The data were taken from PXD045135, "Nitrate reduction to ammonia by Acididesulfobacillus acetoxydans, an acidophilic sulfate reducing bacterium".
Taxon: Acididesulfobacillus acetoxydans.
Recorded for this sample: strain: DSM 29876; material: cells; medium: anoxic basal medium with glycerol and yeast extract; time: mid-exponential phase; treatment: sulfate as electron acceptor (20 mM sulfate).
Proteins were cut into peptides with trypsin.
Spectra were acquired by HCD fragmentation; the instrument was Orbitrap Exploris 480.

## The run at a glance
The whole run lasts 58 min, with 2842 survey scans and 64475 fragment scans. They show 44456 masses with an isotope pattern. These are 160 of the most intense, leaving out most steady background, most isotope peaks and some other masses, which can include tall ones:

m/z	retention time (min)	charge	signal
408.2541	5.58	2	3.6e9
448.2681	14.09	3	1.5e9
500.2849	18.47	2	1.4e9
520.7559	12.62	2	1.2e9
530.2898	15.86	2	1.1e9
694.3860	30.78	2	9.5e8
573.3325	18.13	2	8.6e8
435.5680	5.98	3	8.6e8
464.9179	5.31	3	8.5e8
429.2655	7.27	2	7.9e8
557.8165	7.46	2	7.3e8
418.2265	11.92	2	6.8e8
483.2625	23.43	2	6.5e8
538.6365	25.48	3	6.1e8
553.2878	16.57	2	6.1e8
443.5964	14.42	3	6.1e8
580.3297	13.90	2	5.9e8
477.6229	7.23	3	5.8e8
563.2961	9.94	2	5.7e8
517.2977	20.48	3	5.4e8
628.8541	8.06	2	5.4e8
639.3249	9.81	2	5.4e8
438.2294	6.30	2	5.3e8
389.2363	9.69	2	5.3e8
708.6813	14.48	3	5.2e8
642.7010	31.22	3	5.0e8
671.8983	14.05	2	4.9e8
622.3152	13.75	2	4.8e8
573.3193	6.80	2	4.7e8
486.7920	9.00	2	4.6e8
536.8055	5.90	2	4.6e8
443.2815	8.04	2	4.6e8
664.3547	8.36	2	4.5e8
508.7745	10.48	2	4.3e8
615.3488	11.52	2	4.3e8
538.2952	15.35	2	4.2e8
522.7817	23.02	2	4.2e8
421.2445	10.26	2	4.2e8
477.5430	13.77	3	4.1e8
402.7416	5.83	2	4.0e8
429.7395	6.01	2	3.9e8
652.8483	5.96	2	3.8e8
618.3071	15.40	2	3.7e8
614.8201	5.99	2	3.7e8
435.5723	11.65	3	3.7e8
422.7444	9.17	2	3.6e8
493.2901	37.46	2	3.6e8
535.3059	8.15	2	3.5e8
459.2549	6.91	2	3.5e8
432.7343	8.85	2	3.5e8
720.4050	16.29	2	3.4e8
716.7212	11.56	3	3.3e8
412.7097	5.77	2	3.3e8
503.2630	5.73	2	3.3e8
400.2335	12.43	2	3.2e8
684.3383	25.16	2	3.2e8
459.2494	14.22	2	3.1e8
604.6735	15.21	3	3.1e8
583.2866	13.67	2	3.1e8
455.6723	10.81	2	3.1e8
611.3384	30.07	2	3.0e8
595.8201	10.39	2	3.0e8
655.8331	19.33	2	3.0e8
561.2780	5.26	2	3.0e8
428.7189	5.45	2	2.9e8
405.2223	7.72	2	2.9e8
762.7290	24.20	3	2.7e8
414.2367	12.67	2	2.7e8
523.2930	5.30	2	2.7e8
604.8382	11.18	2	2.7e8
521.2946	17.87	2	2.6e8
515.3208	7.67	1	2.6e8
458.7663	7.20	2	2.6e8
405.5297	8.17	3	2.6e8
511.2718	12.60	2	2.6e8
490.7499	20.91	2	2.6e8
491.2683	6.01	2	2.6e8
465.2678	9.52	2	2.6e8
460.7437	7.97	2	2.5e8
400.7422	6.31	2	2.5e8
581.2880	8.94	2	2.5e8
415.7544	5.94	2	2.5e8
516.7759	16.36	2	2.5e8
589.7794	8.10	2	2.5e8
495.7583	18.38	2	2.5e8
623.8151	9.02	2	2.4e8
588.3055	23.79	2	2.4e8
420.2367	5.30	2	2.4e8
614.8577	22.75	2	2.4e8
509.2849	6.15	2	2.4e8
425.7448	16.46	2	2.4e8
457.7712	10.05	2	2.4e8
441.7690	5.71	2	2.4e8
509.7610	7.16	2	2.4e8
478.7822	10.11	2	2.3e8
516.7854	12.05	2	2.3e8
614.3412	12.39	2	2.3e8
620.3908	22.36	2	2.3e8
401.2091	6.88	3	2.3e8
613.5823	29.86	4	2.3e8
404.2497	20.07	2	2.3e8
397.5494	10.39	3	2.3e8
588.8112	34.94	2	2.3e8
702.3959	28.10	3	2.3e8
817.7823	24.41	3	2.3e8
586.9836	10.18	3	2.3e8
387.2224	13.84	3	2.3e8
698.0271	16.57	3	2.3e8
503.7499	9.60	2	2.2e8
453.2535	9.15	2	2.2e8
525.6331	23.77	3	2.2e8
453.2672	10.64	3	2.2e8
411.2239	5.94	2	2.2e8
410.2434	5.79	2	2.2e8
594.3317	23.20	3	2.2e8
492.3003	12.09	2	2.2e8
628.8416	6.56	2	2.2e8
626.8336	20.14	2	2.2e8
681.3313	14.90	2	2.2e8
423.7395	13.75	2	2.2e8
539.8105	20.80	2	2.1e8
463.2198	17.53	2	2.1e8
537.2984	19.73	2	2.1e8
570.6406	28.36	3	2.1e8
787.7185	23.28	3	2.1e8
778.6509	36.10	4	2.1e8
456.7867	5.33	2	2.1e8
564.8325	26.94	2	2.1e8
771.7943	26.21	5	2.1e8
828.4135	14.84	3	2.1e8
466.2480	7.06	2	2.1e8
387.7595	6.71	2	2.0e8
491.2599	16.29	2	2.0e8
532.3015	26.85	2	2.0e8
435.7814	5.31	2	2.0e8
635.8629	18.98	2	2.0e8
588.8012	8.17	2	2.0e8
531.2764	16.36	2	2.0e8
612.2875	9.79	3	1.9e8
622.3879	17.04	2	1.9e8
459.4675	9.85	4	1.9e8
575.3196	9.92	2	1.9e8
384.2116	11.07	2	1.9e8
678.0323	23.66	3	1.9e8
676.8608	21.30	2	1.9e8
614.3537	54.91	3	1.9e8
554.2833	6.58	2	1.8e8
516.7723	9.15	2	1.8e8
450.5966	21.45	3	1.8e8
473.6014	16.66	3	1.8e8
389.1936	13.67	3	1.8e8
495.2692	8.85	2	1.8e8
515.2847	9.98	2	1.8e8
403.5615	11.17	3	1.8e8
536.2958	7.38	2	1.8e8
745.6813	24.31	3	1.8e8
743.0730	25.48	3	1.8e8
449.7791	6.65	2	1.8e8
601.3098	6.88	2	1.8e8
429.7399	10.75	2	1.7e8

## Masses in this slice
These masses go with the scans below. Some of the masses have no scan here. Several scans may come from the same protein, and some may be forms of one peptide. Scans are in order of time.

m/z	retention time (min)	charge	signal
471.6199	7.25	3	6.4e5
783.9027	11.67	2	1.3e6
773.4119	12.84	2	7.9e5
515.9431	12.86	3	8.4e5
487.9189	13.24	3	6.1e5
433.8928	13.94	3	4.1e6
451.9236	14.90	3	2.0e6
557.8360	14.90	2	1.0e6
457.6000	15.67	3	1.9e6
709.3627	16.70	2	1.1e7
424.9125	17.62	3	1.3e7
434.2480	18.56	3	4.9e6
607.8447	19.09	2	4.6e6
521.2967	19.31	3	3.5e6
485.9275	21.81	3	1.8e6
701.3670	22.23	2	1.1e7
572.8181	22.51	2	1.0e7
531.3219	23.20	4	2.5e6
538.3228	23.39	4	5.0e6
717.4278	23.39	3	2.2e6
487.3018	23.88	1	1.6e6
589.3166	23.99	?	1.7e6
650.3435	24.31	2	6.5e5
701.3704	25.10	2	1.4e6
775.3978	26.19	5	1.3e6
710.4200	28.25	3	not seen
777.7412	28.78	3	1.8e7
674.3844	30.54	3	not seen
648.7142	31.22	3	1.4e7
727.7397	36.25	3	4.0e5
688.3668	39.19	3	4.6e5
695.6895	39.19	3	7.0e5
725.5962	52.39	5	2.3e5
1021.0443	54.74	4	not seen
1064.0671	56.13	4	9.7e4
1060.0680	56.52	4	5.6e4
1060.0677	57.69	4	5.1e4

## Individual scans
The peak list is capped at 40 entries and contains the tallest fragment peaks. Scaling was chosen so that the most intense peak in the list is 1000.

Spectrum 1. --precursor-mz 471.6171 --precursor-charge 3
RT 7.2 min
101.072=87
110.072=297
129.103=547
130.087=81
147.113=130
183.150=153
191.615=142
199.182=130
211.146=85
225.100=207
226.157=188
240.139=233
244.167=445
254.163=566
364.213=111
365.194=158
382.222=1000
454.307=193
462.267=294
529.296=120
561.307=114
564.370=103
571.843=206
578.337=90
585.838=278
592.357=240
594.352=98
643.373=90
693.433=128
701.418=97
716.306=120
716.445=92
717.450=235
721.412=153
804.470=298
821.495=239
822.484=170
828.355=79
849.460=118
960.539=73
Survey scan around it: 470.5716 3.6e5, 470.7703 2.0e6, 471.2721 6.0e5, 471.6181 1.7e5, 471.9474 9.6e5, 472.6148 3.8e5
Match: unknown

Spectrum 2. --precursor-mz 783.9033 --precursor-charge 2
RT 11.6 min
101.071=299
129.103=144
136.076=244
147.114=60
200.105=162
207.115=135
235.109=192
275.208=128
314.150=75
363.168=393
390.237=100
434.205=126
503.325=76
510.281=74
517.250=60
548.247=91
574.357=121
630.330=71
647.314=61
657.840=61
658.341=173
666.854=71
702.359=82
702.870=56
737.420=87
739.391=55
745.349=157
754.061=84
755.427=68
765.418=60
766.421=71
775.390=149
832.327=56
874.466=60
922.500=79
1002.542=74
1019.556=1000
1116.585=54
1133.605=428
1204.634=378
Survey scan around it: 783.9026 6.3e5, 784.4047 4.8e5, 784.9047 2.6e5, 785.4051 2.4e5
Match: YAQANPNAYAIDKK
Probability correct: 99%
Annotation: 101.071 [immonium Q] | 129.103 [y_1-H2O] | 136.076 [immonium Y] | 147.114 [y_1] | 200.105 [internal AQ] | 207.115 [a_2] | 235.109 [b_2] | 275.208 [y_2] | 314.150 [internal QAN] | 363.168 [b_3] | 390.237 [y_3] | 434.205 [b_4] | 503.325 [y_4] | 510.281 [y_9^2] | 548.247 [b_5] | 574.357 [y_5] | 630.330 [internal PNAYAI] | 657.840 [y_12-H2O^2] | 658.341 [y_12-NH3^2] | 666.854 [y_12^2] | 702.359 [y_13^2] | 737.420 [y_6] | 775.390 [prec-NH3^2] | 922.500 [y_8] | 1002.542 [y_9-NH3] | 1019.556 [y_9] | 1116.585 [y_10-NH3] | 1133.605 [y_10] | 1204.634 [y_11]

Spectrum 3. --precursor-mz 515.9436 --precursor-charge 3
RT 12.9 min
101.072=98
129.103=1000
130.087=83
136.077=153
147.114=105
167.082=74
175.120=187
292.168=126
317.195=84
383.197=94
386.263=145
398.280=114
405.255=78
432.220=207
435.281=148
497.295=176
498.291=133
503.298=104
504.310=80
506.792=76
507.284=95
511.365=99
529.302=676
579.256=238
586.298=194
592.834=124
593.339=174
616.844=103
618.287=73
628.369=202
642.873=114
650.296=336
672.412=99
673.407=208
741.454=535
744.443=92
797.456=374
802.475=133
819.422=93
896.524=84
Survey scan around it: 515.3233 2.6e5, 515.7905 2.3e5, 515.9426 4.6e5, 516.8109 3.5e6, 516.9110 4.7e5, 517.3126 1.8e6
Match: KVAVIGGGDVAM[+15.9949]DAAR
Probability correct: 99%
Annotation: 175.120 [y_1] | 317.195 [y_3] | 398.280 [b_4] | 432.220 [y_4] | 511.365 [b_5] | 579.256 [y_5] | 586.298 [y_6-CH4SO] | 650.296 [y_6] | 797.456 [b_9] | 896.524 [b_10]
Likely interfering peptide: YKLVPGEVK/2 at m/z 516.81, with 147.114 [y_1] | 292.168 [b_2] | 405.255 [b_3] | 529.302 [y_5] | 628.369 [y_6] | 741.454 [y_7]

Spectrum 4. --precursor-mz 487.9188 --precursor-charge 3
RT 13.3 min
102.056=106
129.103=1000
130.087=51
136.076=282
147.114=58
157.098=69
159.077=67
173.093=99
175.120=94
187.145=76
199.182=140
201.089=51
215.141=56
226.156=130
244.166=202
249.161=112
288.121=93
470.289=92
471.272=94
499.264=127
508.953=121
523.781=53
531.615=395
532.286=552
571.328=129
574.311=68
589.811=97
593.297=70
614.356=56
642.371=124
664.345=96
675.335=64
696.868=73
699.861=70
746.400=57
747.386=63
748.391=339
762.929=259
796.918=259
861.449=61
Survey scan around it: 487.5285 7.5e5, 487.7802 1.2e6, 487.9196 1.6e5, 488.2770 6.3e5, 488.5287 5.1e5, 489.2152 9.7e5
Match: YLEGEDLAGNRPK
Probability correct: 90%
Annotation: 102.056 [immonium E] | 129.103 [y_1-H2O] | 130.087 [y_1-NH3] | 136.076 [immonium Y] | 147.114 [y_1] | 226.156 [y_2-H2O] | 244.166 [y_2] | 249.161 [a_2] | 571.328 [y_5] | 593.297 [y_11^2] | 642.371 [y_6]

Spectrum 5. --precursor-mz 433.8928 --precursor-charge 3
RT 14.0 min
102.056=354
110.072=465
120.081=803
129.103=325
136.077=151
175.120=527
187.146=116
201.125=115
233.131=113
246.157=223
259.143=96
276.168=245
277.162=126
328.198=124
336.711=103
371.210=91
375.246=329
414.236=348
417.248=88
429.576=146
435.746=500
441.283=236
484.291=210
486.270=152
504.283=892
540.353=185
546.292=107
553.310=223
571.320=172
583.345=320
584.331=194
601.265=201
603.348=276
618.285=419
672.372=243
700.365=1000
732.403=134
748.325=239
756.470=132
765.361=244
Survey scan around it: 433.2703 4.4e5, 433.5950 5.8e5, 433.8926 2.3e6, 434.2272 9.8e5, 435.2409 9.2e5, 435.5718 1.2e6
Match: LGAEEVTVYYR
Probability correct: 60%
Annotation: 102.056 [immonium E] | 136.077 [immonium Y] | 175.120 [y_1] | 700.365 [b_7]

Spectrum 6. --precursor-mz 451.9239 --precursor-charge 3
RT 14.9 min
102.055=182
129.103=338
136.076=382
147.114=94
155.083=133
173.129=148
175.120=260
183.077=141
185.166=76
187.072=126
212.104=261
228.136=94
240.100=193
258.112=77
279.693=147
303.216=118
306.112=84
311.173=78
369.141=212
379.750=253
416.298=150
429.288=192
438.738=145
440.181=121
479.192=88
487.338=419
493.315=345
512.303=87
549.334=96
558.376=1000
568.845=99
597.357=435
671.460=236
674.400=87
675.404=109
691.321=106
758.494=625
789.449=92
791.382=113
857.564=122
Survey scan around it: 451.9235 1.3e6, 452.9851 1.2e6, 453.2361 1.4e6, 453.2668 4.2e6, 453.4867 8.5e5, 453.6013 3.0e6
Match: GQ[-17.0265]AEGAVSIAAIKR
Probability correct: 70%
Annotation: 102.055 [immonium E] | 155.083 [internal Q[-17.0265]A-CO] | 175.120 [y_1] | 183.077 [internal Q[-17.0265]A] | 187.072 [internal EG] | 212.104 [a_3] | 228.136 [internal GAV] | 240.100 [b_3] | 258.112 [internal AEG] | 279.693 [y_5^2] | 303.216 [y_2] | 369.141 [b_4] | 379.750 [y_7^2] | 416.298 [y_3] | 429.288 [y_8^2] | 479.192 [b_6-H2O] | 487.338 [y_4] | 493.315 [y_10^2] | 558.376 [y_5] | 671.460 [y_6] | 758.494 [y_7] | 857.564 [y_8]

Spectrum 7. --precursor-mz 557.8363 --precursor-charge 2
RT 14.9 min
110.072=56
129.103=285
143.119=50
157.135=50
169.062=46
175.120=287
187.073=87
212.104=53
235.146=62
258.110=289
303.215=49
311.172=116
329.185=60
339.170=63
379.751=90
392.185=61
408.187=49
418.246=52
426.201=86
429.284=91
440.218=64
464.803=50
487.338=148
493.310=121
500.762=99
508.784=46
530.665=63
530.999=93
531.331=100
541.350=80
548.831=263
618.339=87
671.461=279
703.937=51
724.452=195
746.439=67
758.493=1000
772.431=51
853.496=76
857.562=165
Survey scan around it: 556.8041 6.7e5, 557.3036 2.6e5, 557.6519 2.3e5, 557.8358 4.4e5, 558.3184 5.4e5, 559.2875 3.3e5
Match: EGAVSIAAIKR
Probability correct: 99%
Annotation: 169.062 [b_2-H2O] | 175.120 [y_1] | 187.073 [b_2] | 258.110 [b_3] | 303.215 [y_2] | 339.170 [b_4-H2O] | 379.751 [y_7^2] | 426.201 [b_5-H2O] | 429.284 [y_8^2] | 464.803 [y_9^2] | 487.338 [y_4] | 493.310 [y_10^2] | 541.350 [y_5-NH3] | 548.831 [prec-H2O^2] | 671.461 [y_6] | 758.493 [y_7] | 857.562 [y_8]

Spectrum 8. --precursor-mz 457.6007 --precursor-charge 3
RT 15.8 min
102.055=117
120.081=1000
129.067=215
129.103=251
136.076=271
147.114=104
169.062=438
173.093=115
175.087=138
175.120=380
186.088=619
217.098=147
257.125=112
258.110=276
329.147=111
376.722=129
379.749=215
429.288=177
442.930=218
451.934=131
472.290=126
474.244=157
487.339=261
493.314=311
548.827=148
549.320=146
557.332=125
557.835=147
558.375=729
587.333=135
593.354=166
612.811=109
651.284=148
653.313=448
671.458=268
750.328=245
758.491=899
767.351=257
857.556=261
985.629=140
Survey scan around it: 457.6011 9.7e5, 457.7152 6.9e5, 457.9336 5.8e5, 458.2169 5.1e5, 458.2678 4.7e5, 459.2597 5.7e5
Against scan 7, this peptide measures about 256.12 Da heavier. Shared peaks include that scan's y_1, y_4, y_6, y_7, y_7^2, y_8, y_8^2 and y_10^2.
Match: GQAEGAVSIAAIKR
Probability correct: 99%
Annotation: 102.055 [immonium E] | 129.067 [internal GA] | 169.062 [b_2-NH3] | 175.120 [y_1] | 186.088 [b_2] | 257.125 [b_3] | 258.110 [internal AEG] | 329.147 [internal QAE] | 379.749 [y_7^2] | 429.288 [y_8^2] | 487.339 [y_4] | 493.314 [y_10^2] | 548.827 [y_11-H2O^2] | 549.320 [y_11-NH3^2] | 557.835 [y_11^2] | 558.375 [y_5] | 593.354 [y_12^2] | 671.458 [y_6] | 758.491 [y_7] | 857.556 [y_8] | 985.629 [y_10]

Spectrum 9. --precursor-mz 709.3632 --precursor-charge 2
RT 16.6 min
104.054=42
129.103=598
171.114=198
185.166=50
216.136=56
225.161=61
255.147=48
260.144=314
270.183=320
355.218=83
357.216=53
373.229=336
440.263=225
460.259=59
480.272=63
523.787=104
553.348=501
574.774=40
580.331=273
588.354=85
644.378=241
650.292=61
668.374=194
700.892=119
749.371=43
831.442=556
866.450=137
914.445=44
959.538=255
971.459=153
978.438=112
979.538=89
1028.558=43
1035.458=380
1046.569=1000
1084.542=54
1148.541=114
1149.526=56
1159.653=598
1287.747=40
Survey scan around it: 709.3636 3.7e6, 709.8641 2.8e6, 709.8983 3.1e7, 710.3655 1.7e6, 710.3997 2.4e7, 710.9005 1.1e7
Match: VAVIGGGDVAM[+15.9949]DAAR
Probability correct: 90%
Annotation: 104.054 [immonium M] | 171.114 [b_2] | 270.183 [b_3] | 574.774 [y_12^2] | 650.292 [y_6] | 749.371 [y_7] | 971.459 [y_11-CH4SO] | 978.438 [y_10] | 1035.458 [y_11] | 1084.542 [y_12-CH4SO] | 1148.541 [y_12]
Likely interfering peptide: MKISKYDLPAPR/2 at m/z 709.90, with 260.144 [b_2] | 373.229 [b_3] | 440.263 [y_4] | 460.259 [b_4] | 553.348 [y_5] | 588.354 [b_5] | 668.374 [y_6] | 831.442 [y_7] | 866.450 [b_7] | 959.538 [y_8] | 979.538 [b_8] | 1046.569 [y_9] | 1159.653 [y_10] | 1287.747 [y_11]

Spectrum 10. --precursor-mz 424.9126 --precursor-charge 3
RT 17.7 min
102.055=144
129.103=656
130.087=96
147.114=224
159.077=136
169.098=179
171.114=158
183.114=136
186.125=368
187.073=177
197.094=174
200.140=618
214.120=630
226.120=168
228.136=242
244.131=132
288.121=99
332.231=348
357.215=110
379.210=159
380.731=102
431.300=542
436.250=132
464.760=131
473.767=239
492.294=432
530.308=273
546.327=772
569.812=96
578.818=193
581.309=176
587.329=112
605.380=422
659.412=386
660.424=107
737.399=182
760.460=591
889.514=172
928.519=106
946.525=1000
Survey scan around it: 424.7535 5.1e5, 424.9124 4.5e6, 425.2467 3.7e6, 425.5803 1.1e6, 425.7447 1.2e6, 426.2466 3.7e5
Match: VNLGETLDVGKK
Probability correct: 99%
Annotation: 102.055 [immonium E] | 129.103 [y_1-H2O] | 130.087 [y_1-NH3] | 147.114 [y_1] | 159.077 [internal GE-CO] | 171.114 [internal LG] | 186.125 [a_2] | 187.073 [internal GE] | 197.094 [b_2-NH3] | 200.140 [internal NL-CO] | 214.120 [b_2] | 228.136 [internal NL] | 288.121 [internal GET] | 332.231 [y_3] | 380.731 [y_7^2] | 431.300 [y_4] | 436.250 [y_8-H2O^2] | 464.760 [y_9-H2O^2] | 473.767 [y_9^2] | 530.308 [y_10^2] | 546.327 [y_5] | 578.818 [y_11-NH3^2] | 587.329 [y_11^2] | 659.412 [y_6] | 760.460 [y_7] | 928.519 [y_9-H2O] | 946.525 [y_9]

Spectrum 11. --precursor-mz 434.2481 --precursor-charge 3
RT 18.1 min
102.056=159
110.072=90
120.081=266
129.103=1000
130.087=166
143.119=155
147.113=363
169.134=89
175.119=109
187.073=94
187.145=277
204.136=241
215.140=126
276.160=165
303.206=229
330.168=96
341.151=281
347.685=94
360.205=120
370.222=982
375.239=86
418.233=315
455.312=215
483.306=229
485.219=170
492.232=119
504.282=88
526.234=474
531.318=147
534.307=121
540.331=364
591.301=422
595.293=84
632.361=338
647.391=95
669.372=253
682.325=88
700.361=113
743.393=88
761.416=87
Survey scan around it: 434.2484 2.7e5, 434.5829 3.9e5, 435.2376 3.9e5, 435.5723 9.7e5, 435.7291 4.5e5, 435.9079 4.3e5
Match: RVNLGETLDVGK
Probability correct: 99%
Annotation: 102.056 [immonium E] | 120.081 [b_2-NH3^2] | 129.103 [y_1-H2O] | 130.087 [y_1-NH3] | 147.113 [y_1] | 187.073 [internal GE] | 187.145 [internal TL-CO] | 204.136 [y_2] | 215.140 [internal TL] | 303.206 [y_3] | 330.168 [internal TLD] | 370.222 [b_3] | 418.233 [y_4] | 455.312 [a_4] | 483.306 [b_4] | 531.318 [y_5] | 540.331 [b_5] | 632.361 [y_6] | 669.372 [b_6] | 743.393 [y_7-H2O] | 761.416 [y_7]

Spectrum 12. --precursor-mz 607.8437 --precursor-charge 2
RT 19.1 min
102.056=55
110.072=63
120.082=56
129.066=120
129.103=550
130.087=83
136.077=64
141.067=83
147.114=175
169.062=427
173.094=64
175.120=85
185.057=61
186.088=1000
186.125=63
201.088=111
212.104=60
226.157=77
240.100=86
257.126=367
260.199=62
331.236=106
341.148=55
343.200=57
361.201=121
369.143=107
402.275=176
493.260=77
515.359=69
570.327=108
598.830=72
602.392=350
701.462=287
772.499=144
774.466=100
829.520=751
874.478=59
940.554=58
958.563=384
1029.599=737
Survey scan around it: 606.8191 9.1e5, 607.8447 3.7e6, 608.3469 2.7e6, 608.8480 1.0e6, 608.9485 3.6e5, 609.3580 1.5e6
Compared with scan 8, this peptide measures about 156.11 Da lighter. Recurring here: that scan's b_2 and b_3. Shifted by that mass: scan 8's y_4 to 331.236 (y_3 here), y_5 to 402.275 (y_4 here), y_6 to 515.359 (y_5 here), y_7 to 602.392 (y_6 here), y_8 to 701.462 (y_7 here).
Match: GQAEGAVSIAAIK
Probability correct: 99%
Annotation: 102.056 [immonium E] | 129.066 [internal GA] | 129.103 [y_1-H2O] | 130.087 [y_1-NH3] | 147.114 [y_1] | 169.062 [b_2-NH3] | 173.094 [internal AE-CO] | 186.088 [b_2] | 201.088 [internal AE] | 240.100 [b_3-NH3] | 257.126 [b_3] | 260.199 [y_2] | 331.236 [y_3] | 343.200 [internal SIAA] | 369.143 [b_4-NH3] | 402.275 [y_4] | 515.359 [y_5] | 570.327 [y_12-H2O^2] | 602.392 [y_6] | 701.462 [y_7] | 772.499 [y_8] | 829.520 [y_9] | 940.554 [y_10-H2O] | 958.563 [y_10] | 1029.599 [y_11]

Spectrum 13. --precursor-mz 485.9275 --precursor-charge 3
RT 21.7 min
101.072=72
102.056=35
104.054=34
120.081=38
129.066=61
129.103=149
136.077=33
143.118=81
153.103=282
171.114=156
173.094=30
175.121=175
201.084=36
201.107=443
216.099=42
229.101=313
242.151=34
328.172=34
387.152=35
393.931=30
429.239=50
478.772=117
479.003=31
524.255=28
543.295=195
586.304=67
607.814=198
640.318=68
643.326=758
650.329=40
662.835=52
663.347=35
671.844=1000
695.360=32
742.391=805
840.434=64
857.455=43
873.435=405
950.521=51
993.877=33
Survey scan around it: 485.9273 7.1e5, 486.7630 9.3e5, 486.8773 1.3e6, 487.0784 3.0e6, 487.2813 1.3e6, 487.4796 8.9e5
Match: LGAEEVTVYYRR
Probability correct: 99%
Annotation: 101.072 [internal GA-CO] | 102.056 [immonium E] | 129.066 [internal GA] | 136.077 [immonium Y] | 143.118 [a_2] | 153.103 [b_2-H2O] | 171.114 [b_2] | 175.121 [y_1] | 242.151 [b_3] | 387.152 [internal GAEE] | 429.239 [y_6^2] | 478.772 [y_7^2] | 543.295 [y_8^2] | 607.814 [y_9^2] | 640.318 [y_4-NH3] | 643.326 [y_10^2] | 662.835 [y_11-H2O^2] | 671.844 [y_11^2] | 840.434 [y_6-NH3] | 857.455 [y_6]

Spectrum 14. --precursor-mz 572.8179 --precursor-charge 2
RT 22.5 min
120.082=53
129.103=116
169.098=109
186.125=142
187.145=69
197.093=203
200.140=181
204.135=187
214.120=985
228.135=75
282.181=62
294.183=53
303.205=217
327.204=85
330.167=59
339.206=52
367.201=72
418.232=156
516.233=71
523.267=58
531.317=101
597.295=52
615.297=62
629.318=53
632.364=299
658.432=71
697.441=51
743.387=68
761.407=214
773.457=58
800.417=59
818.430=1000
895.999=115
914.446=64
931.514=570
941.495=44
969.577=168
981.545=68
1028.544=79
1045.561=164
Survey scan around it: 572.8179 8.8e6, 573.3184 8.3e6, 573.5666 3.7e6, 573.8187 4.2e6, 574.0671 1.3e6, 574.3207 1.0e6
Against scan 10, this peptide measures about 128.09 Da lighter. The peaks in common include that scan's b_2. Shifted by that mass: scan 10's y_3 to 204.135 (y_2 here), y_4 to 303.205 (y_3 here), y_5 to 418.232 (y_4 here), y_6 to 531.317 (y_5 here), y_7 to 632.364 (y_6 here).
Match: VNLGETLDVGK
Probability correct: 99%
Annotation: 129.103 [y_1-H2O] | 186.125 [a_2] | 197.093 [b_2-NH3] | 200.140 [internal NL-CO] | 204.135 [y_2] | 214.120 [b_2] | 228.135 [internal NL] | 303.205 [y_3] | 327.204 [b_3] | 330.167 [internal TLD] | 367.201 [b_4-NH3] | 418.232 [y_4] | 531.317 [y_5] | 597.295 [b_6-NH3] | 632.364 [y_6] | 761.407 [y_7] | 800.417 [y_8-H2O] | 818.430 [y_8] | 931.514 [y_9] | 941.495 [b_9] | 1045.561 [y_10]

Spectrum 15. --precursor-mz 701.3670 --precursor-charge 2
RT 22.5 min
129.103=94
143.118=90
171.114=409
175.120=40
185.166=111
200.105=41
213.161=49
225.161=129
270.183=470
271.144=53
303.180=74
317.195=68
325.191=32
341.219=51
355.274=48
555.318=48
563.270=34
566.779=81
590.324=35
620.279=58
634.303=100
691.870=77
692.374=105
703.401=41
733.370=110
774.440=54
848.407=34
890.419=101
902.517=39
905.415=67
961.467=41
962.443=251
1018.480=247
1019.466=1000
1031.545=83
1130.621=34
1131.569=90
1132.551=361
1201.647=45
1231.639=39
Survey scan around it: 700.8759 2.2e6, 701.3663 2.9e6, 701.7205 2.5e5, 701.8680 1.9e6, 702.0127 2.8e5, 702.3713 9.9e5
Compared with scan 9, this peptide measures about 15.99 Da lighter. The peaks in common include that scan's b_2 and b_3. Shifted by that mass: scan 9's y_6 to 634.303, y_7 to 733.370, y_10 to 962.443, y_11 to 1019.466, y_12 to 1132.551.
Match: VAVIGGGDVAMDAAR
Probability correct: 99%
Annotation: 143.118 [a_2] | 171.114 [b_2] | 175.120 [y_1] | 185.166 [internal VI-CO] | 213.161 [internal VI] | 270.183 [b_3] | 317.195 [y_3] | 341.219 [internal AVIG] | 563.270 [y_5] | 566.779 [y_12^2] | 634.303 [y_6] | 733.370 [y_7] | 848.407 [y_8] | 905.415 [y_9] | 962.443 [y_10] | 1019.466 [y_11] | 1132.551 [y_12]

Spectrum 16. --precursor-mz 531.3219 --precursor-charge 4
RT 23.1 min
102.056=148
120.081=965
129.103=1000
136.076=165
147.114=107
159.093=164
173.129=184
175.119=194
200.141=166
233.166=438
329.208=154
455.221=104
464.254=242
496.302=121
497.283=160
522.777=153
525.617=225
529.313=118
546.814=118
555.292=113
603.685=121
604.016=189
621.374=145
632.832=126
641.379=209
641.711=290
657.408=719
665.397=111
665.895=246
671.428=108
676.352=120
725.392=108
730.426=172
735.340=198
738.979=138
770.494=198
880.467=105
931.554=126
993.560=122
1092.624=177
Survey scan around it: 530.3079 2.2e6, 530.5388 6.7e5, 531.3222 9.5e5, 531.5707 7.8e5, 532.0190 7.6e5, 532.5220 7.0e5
Match: FLGDNVQRPLLVLPERKK
Probability correct: 90%
Annotation: 102.056 [immonium E] | 120.081 [immonium F] | 129.103 [y_1-H2O] | 147.114 [y_1] | 233.166 [a_2] | 329.208 [y_5^2] | 621.374 [y_16^3] | 657.408 [y_5] | 738.979 [y_12^2] | 770.494 [y_6] | 931.554 [y_16^2]

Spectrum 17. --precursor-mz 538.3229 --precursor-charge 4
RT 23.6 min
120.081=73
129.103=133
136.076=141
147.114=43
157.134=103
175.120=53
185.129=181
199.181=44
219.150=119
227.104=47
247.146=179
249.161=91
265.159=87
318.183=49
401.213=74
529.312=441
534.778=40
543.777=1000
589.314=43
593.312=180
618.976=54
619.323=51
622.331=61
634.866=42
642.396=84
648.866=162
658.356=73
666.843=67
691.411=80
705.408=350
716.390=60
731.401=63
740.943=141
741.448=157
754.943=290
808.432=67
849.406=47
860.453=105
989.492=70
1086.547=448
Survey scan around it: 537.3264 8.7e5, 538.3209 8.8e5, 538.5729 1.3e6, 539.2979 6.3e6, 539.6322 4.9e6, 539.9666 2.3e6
Match: RFLGDNVQRPLLVLPERK
Probability correct: 90%
Annotation: 120.081 [immonium F] | 129.103 [y_1-H2O] | 147.114 [y_1] | 265.159 [y_4^2] | 318.183 [internal FLG] | 529.312 [y_4] | 589.314 [b_5] | 642.396 [y_5] | 648.866 [b_11^2] | 705.408 [b_12^2] | 754.943 [b_13^2]

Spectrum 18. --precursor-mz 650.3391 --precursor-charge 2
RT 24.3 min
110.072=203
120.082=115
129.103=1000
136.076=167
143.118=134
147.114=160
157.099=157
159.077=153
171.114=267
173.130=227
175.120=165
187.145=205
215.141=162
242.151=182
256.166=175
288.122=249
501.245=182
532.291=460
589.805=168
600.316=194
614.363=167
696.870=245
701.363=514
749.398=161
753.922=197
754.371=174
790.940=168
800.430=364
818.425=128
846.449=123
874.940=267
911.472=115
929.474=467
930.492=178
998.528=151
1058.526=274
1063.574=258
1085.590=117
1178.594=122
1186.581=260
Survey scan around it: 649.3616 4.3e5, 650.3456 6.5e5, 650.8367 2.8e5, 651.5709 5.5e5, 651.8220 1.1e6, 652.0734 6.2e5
Against scan 13, this peptide measures about 156.10 Da lighter. Shared peaks include scan 13's b_2, b_3 and y_1. Moved by the same mass: that scan's y_6 to 701.363 (y_5 here).
Match: LGAEEVTVYYR
Probability correct: 99%
Annotation: 136.076 [immonium Y] | 143.118 [a_2] | 171.114 [b_2] | 175.120 [y_1] | 242.151 [b_3] | 501.245 [y_3] | 600.316 [y_4] | 701.363 [y_5] | 800.430 [y_6] | 911.472 [y_7-H2O] | 929.474 [y_7] | 1058.526 [y_8] | 1186.581 [y_10]

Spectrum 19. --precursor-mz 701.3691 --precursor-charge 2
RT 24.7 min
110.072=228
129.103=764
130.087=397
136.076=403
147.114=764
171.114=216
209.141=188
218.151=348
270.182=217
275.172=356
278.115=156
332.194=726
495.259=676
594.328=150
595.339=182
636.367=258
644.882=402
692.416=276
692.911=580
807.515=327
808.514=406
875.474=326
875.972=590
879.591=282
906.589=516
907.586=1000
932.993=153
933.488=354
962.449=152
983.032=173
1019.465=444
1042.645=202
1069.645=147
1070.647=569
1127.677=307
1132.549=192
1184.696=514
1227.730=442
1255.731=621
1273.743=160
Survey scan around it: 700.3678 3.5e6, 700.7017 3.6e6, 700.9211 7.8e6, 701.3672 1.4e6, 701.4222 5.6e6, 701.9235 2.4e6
Same precursor as scan 15, but 2 min later. Shared peaks include scan 15's b_2, b_3, y_10, y_11 and y_12.
Match: VAVIGGGDVAMDAAR
Probability correct: 90%
Annotation: 171.114 [b_2] | 270.182 [b_3] | 962.449 [y_10] | 1019.465 [y_11] | 1132.549 [y_12]
Likely interfering peptide: LPIRDVLVYGGAK/2 at m/z 700.92, with 147.114 [y_1] | 218.151 [y_2] | 275.172 [y_3] | 332.194 [y_4] | 495.259 [y_5] | 594.328 [y_6] | 807.515 [b_7] | 906.589 [b_8] | 1069.645 [b_9]

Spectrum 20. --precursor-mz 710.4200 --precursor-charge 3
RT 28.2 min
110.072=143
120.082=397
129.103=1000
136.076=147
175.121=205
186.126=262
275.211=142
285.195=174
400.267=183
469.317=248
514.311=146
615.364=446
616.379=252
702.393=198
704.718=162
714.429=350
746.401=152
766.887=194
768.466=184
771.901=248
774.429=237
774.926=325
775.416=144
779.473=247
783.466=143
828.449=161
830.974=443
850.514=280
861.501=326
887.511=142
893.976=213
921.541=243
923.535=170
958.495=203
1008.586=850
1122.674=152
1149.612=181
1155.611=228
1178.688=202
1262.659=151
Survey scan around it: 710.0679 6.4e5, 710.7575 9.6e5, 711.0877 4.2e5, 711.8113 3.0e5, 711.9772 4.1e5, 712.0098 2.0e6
Match: GKVAIIGSGPAGLSAAYELVKK
Probability correct: 99%
Annotation: 129.103 [y_1-H2O] | 136.076 [immonium Y] | 186.126 [b_2] | 275.211 [y_2] | 285.195 [b_3] | 469.317 [b_5] | 702.393 [y_14^2] | 774.429 [y_16^2] | 774.926 [y_16^2 isotope] | 779.473 [y_6] | 783.466 [b_9] | 830.974 [y_17^2] | 850.514 [y_7] | 887.511 [y_18^2] | 921.541 [y_8] | 1008.586 [b_12] | 1178.688 [y_11]
Likely interfering peptide: LGDKIQLVGDDLFVTNPKR/3 at m/z 710.07, with 175.121 [y_1] | 400.267 [y_3] | 514.311 [y_4] | 615.364 [y_5] | 714.429 [y_6] | 768.466 [b_7] | 861.501 [y_7]

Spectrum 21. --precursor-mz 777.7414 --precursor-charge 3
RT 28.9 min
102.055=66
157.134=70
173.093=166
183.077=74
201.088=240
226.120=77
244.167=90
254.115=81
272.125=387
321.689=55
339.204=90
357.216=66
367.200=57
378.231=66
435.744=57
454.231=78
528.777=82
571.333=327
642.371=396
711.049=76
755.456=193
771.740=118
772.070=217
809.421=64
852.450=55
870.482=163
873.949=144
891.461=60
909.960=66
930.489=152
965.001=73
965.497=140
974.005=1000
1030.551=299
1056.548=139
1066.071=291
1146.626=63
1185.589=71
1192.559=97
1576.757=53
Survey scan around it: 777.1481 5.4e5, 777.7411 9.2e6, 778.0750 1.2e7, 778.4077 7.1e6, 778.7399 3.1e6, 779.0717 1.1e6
Compared with scan 4, the neutral mass is about 869.47 Da heavier. The peaks in common include that scan's y_2, y_5 and y_6.
Match: EAAISIERYLEGEDLAGNRPK
Probability correct: 99%
Annotation: 102.055 [a_1] | 173.093 [a_2] | 183.077 [b_2-H2O] | 201.088 [b_2] | 244.167 [y_2] | 254.115 [b_3-H2O] | 272.125 [b_3] | 321.689 [y_6^2] | 367.200 [b_4-H2O] | 378.231 [y_7^2] | 435.744 [b_8^2] | 454.231 [b_5-H2O] | 528.777 [y_10^2] | 571.333 [y_5] | 642.371 [y_6] | 711.049 [y_19^3] | 755.456 [y_7] | 771.740 [prec-H2O^3] | 772.070 [prec-NH3^3] | 809.421 [y_14^2] | 873.949 [y_15^2] | 930.489 [y_16^2] | 965.001 [y_17-H2O^2] | 965.497 [y_17-NH3^2] | 974.005 [y_17^2] | 1030.551 [y_18^2] | 1056.548 [y_10] | 1066.071 [y_19^2] | 1146.626 [b_10] | 1185.589 [y_11] | 1576.757 [b_14]

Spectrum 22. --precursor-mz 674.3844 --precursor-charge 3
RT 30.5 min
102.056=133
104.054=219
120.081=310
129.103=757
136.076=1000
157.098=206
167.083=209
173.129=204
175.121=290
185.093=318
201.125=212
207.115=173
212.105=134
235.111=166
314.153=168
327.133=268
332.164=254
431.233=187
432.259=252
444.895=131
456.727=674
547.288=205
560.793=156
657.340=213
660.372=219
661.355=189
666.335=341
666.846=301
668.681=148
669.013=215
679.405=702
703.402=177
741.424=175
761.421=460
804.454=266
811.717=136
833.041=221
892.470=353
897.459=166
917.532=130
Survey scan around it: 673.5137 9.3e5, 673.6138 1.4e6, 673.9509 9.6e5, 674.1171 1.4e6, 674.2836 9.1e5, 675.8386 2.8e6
Match: RVLDKEISYLTSAGVEIK
Probability correct: 60%
Annotation: 102.056 [immonium E] | 129.103 [y_1-H2O] | 136.076 [immonium Y] | 703.402 [y_7] | 741.424 [b_6] | 804.454 [y_8] | 917.532 [y_9]

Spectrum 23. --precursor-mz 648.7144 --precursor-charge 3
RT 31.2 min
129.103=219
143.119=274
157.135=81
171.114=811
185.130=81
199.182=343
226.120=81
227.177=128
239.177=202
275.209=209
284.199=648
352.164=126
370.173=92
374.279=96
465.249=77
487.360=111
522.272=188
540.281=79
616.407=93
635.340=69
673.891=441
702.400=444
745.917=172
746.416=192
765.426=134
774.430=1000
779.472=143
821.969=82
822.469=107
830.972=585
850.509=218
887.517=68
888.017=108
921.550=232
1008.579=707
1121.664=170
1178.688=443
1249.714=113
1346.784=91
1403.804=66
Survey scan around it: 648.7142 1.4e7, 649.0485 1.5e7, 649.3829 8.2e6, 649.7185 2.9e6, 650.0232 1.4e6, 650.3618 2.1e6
Compared with scan 20, this peptide measures about 185.12 Da lighter. Shared peaks include that scan's y_6, y_7, y_8, y_11, y_14^2, y_16^2, y_17^2 and y_18^2. Shifted by that mass: that scan's b_5 to 284.199 (b_3 here).
Match: VAIIGSGPAGLSAAYELVKK
Probability correct: 99%
Annotation: 129.103 [y_1-H2O] | 143.119 [a_2] | 157.135 [internal AI-CO] | 171.114 [b_2] | 185.130 [internal AI] | 199.182 [internal II-CO] | 226.120 [internal GPA] | 227.177 [internal II] | 275.209 [y_2] | 284.199 [b_3] | 374.279 [y_3] | 487.360 [y_4] | 616.407 [y_5] | 673.891 [y_13^2] | 702.400 [y_14^2] | 745.917 [y_15^2] | 746.416 [y_15^2 isotope] | 765.426 [y_16-H2O^2] | 774.430 [y_16^2] | 779.472 [y_6] | 821.969 [y_17-H2O^2] | 822.469 [y_17-H2O^2 isotope] | 830.972 [y_17^2] | 850.509 [y_7] | 887.517 [y_18^2] | 888.017 [y_18^2 isotope] | 921.550 [y_8] | 1008.579 [y_9] | 1121.664 [y_10] | 1178.688 [y_11] | 1249.714 [y_12] | 1346.784 [y_13] | 1403.804 [y_14]

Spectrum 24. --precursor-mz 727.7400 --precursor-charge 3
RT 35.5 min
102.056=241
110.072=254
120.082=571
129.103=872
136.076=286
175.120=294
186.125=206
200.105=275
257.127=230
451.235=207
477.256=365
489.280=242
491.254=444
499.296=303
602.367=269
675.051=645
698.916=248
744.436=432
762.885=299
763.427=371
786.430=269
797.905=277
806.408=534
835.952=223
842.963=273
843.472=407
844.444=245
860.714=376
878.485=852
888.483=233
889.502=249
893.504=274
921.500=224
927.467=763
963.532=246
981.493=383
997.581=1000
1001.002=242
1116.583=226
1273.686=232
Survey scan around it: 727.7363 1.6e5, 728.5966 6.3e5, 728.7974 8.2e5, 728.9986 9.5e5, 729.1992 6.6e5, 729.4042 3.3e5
Match: TGPGIAIQAVAEGKEAAISIER
Probability correct: 90%
Annotation: 102.056 [immonium E] | 175.120 [y_1] | 675.051 [y_20^3] | 786.430 [y_15^2] | 842.963 [y_16^2] | 843.472 [y_16^2 isotope] | 878.485 [y_17^2] | 888.483 [y_8] | 963.532 [y_19^2] | 1273.686 [y_12]

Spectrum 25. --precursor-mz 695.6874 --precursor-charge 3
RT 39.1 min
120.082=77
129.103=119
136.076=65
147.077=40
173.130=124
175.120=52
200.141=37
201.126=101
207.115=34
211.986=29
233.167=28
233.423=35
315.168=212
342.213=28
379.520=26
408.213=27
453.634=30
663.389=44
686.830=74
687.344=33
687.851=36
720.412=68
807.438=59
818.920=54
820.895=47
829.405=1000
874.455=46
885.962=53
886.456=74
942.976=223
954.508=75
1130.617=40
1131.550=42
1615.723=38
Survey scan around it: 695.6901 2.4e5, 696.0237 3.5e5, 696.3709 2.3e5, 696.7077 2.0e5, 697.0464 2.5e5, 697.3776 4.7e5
Match: SLNIPGEQGGGVFSGVEFLR, carrying a sodium ion in place of a proton (+21.982 Da) at an undetermined site
Probability correct: 40%
Annotation: 120.082 [immonium F] | 173.130 [a_2] | 175.120 [y_1] | 201.126 [b_2] | 315.168 [b_3] | 663.389 [y_5] | 720.412 [y_6] | 807.438 [y_7] | 820.895 [y_16-NH3^2] | 829.405 [y_16^2] | 885.962 [y_17^2] | 886.456 [y_17^2 isotope] | 942.976 [y_18^2] | 954.508 [y_8] | 1131.550 [b_12]

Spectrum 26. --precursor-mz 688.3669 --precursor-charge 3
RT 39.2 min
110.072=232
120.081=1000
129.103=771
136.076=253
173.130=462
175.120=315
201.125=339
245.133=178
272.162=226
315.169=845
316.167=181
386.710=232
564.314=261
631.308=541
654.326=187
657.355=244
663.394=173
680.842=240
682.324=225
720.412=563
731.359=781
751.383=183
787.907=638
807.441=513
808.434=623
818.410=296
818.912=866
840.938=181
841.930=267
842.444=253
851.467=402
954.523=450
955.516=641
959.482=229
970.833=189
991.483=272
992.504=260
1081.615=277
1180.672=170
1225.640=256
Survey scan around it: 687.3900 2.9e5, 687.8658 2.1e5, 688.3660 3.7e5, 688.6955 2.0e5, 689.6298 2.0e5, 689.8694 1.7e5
Match: SLNIPGEQGGGVFSGVEFLR
Probability correct: 90%
Annotation: 120.081 [immonium F] | 173.130 [a_2] | 175.120 [y_1] | 201.125 [b_2] | 315.169 [b_3] | 564.314 [y_4] | 663.394 [y_5] | 720.412 [y_6] | 807.441 [y_7] | 818.410 [y_16^2] | 954.523 [y_8] | 992.504 [b_11-H2O]

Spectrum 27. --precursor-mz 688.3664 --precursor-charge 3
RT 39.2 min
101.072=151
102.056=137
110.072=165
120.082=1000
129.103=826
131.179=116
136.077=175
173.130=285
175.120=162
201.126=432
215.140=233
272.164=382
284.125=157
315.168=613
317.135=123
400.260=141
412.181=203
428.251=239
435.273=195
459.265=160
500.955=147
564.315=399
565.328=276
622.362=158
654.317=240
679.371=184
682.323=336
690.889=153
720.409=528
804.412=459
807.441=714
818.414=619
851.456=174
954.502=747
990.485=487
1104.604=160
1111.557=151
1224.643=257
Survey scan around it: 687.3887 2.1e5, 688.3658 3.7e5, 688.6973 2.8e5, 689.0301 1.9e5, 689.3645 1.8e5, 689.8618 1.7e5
The same precursor as scan 26 and at about the same time. The peaks in common include that scan's b_2, b_3, y_1, y_4, y_6, y_7, y_8 and y_16^2.
Match: SLNIPGEQGGGVFSGVEFLR
Probability correct: 90%
Annotation: 101.072 [immonium Q] | 102.056 [immonium E] | 120.082 [immonium F] | 173.130 [a_2] | 175.120 [y_1] | 201.126 [b_2] | 284.125 [internal PGE] | 315.168 [b_3] | 400.260 [a_4] | 412.181 [internal PGEQ] | 428.251 [b_4] | 435.273 [y_3] | 564.315 [y_4] | 720.409 [y_6] | 807.441 [y_7] | 818.414 [y_16^2] | 954.502 [y_8] | 1224.643 [y_12]

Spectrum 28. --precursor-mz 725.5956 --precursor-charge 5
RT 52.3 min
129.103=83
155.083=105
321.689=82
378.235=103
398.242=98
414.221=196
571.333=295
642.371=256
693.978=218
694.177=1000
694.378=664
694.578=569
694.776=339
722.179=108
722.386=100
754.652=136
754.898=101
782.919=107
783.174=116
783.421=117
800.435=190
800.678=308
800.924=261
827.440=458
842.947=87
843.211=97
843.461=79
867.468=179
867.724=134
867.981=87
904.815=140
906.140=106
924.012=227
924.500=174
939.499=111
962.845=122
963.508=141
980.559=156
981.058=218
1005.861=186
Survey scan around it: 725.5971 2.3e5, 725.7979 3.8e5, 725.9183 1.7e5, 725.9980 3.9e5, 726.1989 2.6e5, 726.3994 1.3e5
Relative to scan 21, this peptide measures about 1292.74 Da heavier. The peaks in common include scan 21's y_5, y_6, y_6^2 and y_7^2.
Match: TGPGIAIQAVAEGKEAAISIERYLEGEDLAGNRPK
Probability correct: 60%
Annotation: 129.103 [y_1-H2O] | 321.689 [y_6^2] | 378.235 [y_7^2] | 571.333 [y_5] | 642.371 [y_6] | 693.978 [y_33^5] | 722.179 [prec-NH3^5] | 722.386 [prec-NH3^5 isotope] | 782.919 [b_17^2] | 783.421 [b_17^2 isotope] | 906.140 [y_25^3] | 962.845 [y_27^3]

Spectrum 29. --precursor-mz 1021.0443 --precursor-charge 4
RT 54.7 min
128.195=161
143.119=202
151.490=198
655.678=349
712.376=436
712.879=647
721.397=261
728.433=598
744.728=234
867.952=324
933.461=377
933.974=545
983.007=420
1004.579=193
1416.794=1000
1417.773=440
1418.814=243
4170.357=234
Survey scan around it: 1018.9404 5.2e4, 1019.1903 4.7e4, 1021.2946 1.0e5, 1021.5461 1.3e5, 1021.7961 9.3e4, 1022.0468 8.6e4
Match: RPEPKPNSEQFIPVDMVITAVGQMPDLSYLPLTLER
Probability correct: 60%
Annotation: 655.678 [b_17^3] | 712.376 [b_12^2] | 712.879 [b_12^2 isotope] | 728.433 [y_6] | 867.952 [b_15^2] | 933.461 [b_16^2] | 983.007 [b_17^2] | 1004.579 [y_8] | 1416.794 [y_12]

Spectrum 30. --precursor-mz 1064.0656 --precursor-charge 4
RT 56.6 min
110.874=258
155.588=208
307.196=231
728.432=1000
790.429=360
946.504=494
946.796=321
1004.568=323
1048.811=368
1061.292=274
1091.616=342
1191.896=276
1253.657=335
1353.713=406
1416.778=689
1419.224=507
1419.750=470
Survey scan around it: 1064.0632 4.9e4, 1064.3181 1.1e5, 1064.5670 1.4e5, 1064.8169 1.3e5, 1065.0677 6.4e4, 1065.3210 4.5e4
Match: RRPEPKPNSEQFIPVDM[+15.9949]VITAVGQMPDLSYLPLTLER
Probability correct: 55%
Annotation: 728.432 [y_6] | 790.429 [b_13^2] | 946.504 [b_25^3] | 1004.568 [y_8] | 1091.616 [y_9] | 1353.713 [b_24^2] | 1416.778 [y_12] | 1419.224 [b_25^2]

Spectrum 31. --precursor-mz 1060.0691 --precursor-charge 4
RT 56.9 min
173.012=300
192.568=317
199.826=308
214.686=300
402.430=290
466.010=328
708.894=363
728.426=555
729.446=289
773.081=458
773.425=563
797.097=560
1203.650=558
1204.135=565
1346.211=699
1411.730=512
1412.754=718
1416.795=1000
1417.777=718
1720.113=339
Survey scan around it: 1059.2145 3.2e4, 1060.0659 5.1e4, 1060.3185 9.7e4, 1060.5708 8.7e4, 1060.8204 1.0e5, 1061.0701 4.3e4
Match: RRPEPKPNSEQFIPVDMVITAVGQMPDLSYLPLTLER
Probability correct: 60%
Annotation: 708.894 [y_12^2] | 728.426 [y_6] | 1203.650 [b_21^2] | 1416.795 [y_12]

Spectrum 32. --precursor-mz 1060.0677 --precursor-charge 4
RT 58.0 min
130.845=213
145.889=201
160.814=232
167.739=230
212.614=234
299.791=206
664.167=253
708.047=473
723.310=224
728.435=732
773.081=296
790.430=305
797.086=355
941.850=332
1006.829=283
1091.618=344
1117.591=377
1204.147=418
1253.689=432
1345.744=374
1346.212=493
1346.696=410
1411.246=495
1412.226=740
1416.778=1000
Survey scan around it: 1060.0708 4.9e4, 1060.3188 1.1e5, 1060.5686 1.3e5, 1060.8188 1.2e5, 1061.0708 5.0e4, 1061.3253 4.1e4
Match: RRPEPKPNSEQFIPVDMVITAVGQMPDLSYLPLTLER
Probability correct: 60%
Annotation: 728.435 [y_6] | 790.430 [b_13^2] | 1091.618 [y_9] | 1117.591 [b_19^2] | 1345.744 [b_24^2] | 1411.246 [b_25^2] | 1416.778 [y_12]

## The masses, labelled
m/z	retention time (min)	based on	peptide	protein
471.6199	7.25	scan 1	unknown	-
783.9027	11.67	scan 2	YAQANPNAYAIDKK	Dihydroprymidine dehydrogenase domain II, 4Fe-4S cluster (A0A8S0WRH5)
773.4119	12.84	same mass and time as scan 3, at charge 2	KVAVIGGGDVAM[+15.9949]DAAR	Dihydroprymidine dehydrogenase domain II, 4Fe-4S cluster (A0A8S0WRH5)
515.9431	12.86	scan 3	KVAVIGGGDVAM[+15.9949]DAAR	Dihydroprymidine dehydrogenase domain II, 4Fe-4S cluster (A0A8S0WRH5)
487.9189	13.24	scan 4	YLEGEDLAGNRPK	Dihydroprymidine dehydrogenase domain II, 4Fe-4S cluster (A0A8S0WRH5)
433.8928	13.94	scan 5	LGAEEVTVYYR (uncertain)	Dihydroprymidine dehydrogenase domain II, 4Fe-4S cluster (A0A8S0WRH5), if the peptide is right
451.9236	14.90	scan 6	GQ[-17.0265]AEGAVSIAAIKR (uncertain)	Dihydroprymidine dehydrogenase domain II, 4Fe-4S cluster (A0A8S0WRH5), if the peptide is right
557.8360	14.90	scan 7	EGAVSIAAIKR	Dihydroprymidine dehydrogenase domain II, 4Fe-4S cluster (A0A8S0WRH5)
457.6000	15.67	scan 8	GQAEGAVSIAAIKR	Dihydroprymidine dehydrogenase domain II, 4Fe-4S cluster (A0A8S0WRH5)
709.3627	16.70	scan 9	VAVIGGGDVAM[+15.9949]DAAR	Dihydroprymidine dehydrogenase domain II, 4Fe-4S cluster (A0A8S0WRH5)
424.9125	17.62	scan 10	VNLGETLDVGKK	Dihydroprymidine dehydrogenase domain II, 4Fe-4S cluster (A0A8S0WRH5)
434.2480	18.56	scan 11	RVNLGETLDVGK	Dihydroprymidine dehydrogenase domain II, 4Fe-4S cluster (A0A8S0WRH5)
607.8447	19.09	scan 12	GQAEGAVSIAAIK	Dihydroprymidine dehydrogenase domain II, 4Fe-4S cluster (A0A8S0WRH5)
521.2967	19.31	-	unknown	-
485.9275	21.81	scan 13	LGAEEVTVYYRR	Dihydroprymidine dehydrogenase domain II, 4Fe-4S cluster (A0A8S0WRH5)
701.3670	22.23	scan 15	VAVIGGGDVAMDAAR	Dihydroprymidine dehydrogenase domain II, 4Fe-4S cluster (A0A8S0WRH5)
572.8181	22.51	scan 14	VNLGETLDVGK	Dihydroprymidine dehydrogenase domain II, 4Fe-4S cluster (A0A8S0WRH5)
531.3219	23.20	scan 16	FLGDNVQRPLLVLPERKK	Dihydroprymidine dehydrogenase domain II, 4Fe-4S cluster (A0A8S0WRH5)
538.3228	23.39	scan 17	RFLGDNVQRPLLVLPERK	Dihydroprymidine dehydrogenase domain II, 4Fe-4S cluster (A0A8S0WRH5)
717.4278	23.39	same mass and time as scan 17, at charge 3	RFLGDNVQRPLLVLPERK	Dihydroprymidine dehydrogenase domain II, 4Fe-4S cluster (A0A8S0WRH5)
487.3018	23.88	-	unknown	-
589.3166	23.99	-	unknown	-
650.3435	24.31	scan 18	LGAEEVTVYYR	Dihydroprymidine dehydrogenase domain II, 4Fe-4S cluster (A0A8S0WRH5)
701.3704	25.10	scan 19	VAVIGGGDVAMDAAR	Dihydroprymidine dehydrogenase domain II, 4Fe-4S cluster (A0A8S0WRH5)
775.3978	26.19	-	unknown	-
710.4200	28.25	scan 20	GKVAIIGSGPAGLSAAYELVKK	Dihydroprymidine dehydrogenase domain II, 4Fe-4S cluster (A0A8S0WRH5)
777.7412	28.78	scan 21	EAAISIERYLEGEDLAGNRPK	Dihydroprymidine dehydrogenase domain II, 4Fe-4S cluster (A0A8S0WRH5)
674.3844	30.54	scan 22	RVLDKEISYLTSAGVEIK (uncertain)	Dihydroprymidine dehydrogenase domain II, 4Fe-4S cluster (A0A8S0WRH5), if the peptide is right
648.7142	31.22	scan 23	VAIIGSGPAGLSAAYELVKK	Dihydroprymidine dehydrogenase domain II, 4Fe-4S cluster (A0A8S0WRH5)
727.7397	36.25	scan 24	TGPGIAIQAVAEGKEAAISIER	Dihydroprymidine dehydrogenase domain II, 4Fe-4S cluster (A0A8S0WRH5)
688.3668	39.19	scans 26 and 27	SLNIPGEQGGGVFSGVEFLR	Dihydroprymidine dehydrogenase domain II, 4Fe-4S cluster (A0A8S0WRH5)
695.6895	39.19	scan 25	SLNIPGEQGGGVFSGVEFLR with a sodium ion in place of a proton (+21.982 Da); the site is not settled (only a guess)	Dihydroprymidine dehydrogenase domain II, 4Fe-4S cluster (A0A8S0WRH5), if the peptide is right
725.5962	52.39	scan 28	TGPGIAIQAVAEGKEAAISIERYLEGEDLAGNRPK (uncertain)	Dihydroprymidine dehydrogenase domain II, 4Fe-4S cluster (A0A8S0WRH5), if the peptide is right
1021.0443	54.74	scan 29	RPEPKPNSEQFIPVDMVITAVGQMPDLSYLPLTLER (uncertain)	Dihydroprymidine dehydrogenase domain II, 4Fe-4S cluster (A0A8S0WRH5), if the peptide is right
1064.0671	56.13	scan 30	RRPEPKPNSEQFIPVDM[+15.9949]VITAVGQMPDLSYLPLTLER (uncertain)	Dihydroprymidine dehydrogenase domain II, 4Fe-4S cluster (A0A8S0WRH5), if the peptide is right
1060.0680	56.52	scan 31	RRPEPKPNSEQFIPVDMVITAVGQMPDLSYLPLTLER (uncertain)	Dihydroprymidine dehydrogenase domain II, 4Fe-4S cluster (A0A8S0WRH5), if the peptide is right
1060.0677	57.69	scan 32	RRPEPKPNSEQFIPVDMVITAVGQMPDLSYLPLTLER (uncertain)	Dihydroprymidine dehydrogenase domain II, 4Fe-4S cluster (A0A8S0WRH5), if the peptide is right

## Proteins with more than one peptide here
- Scans 2, 3, 4, 7, 8, 9, 10, 11, 12, 13, 14, 15, 16, 17, 18, 19, 20, 21, 23, 24, 26 and 27: 19 peptides of Dihydroprymidine dehydrogenase domain II, 4Fe-4S cluster (DEACI_4127, A0A8S0WRH5). These scans cover residues 146-159, 218-271, 350-397, 402-413 and 534-568 of its 1471 residues. Scans 5, 6, 22, 25, 28, 29, 30, 31 and 32 may belong here too.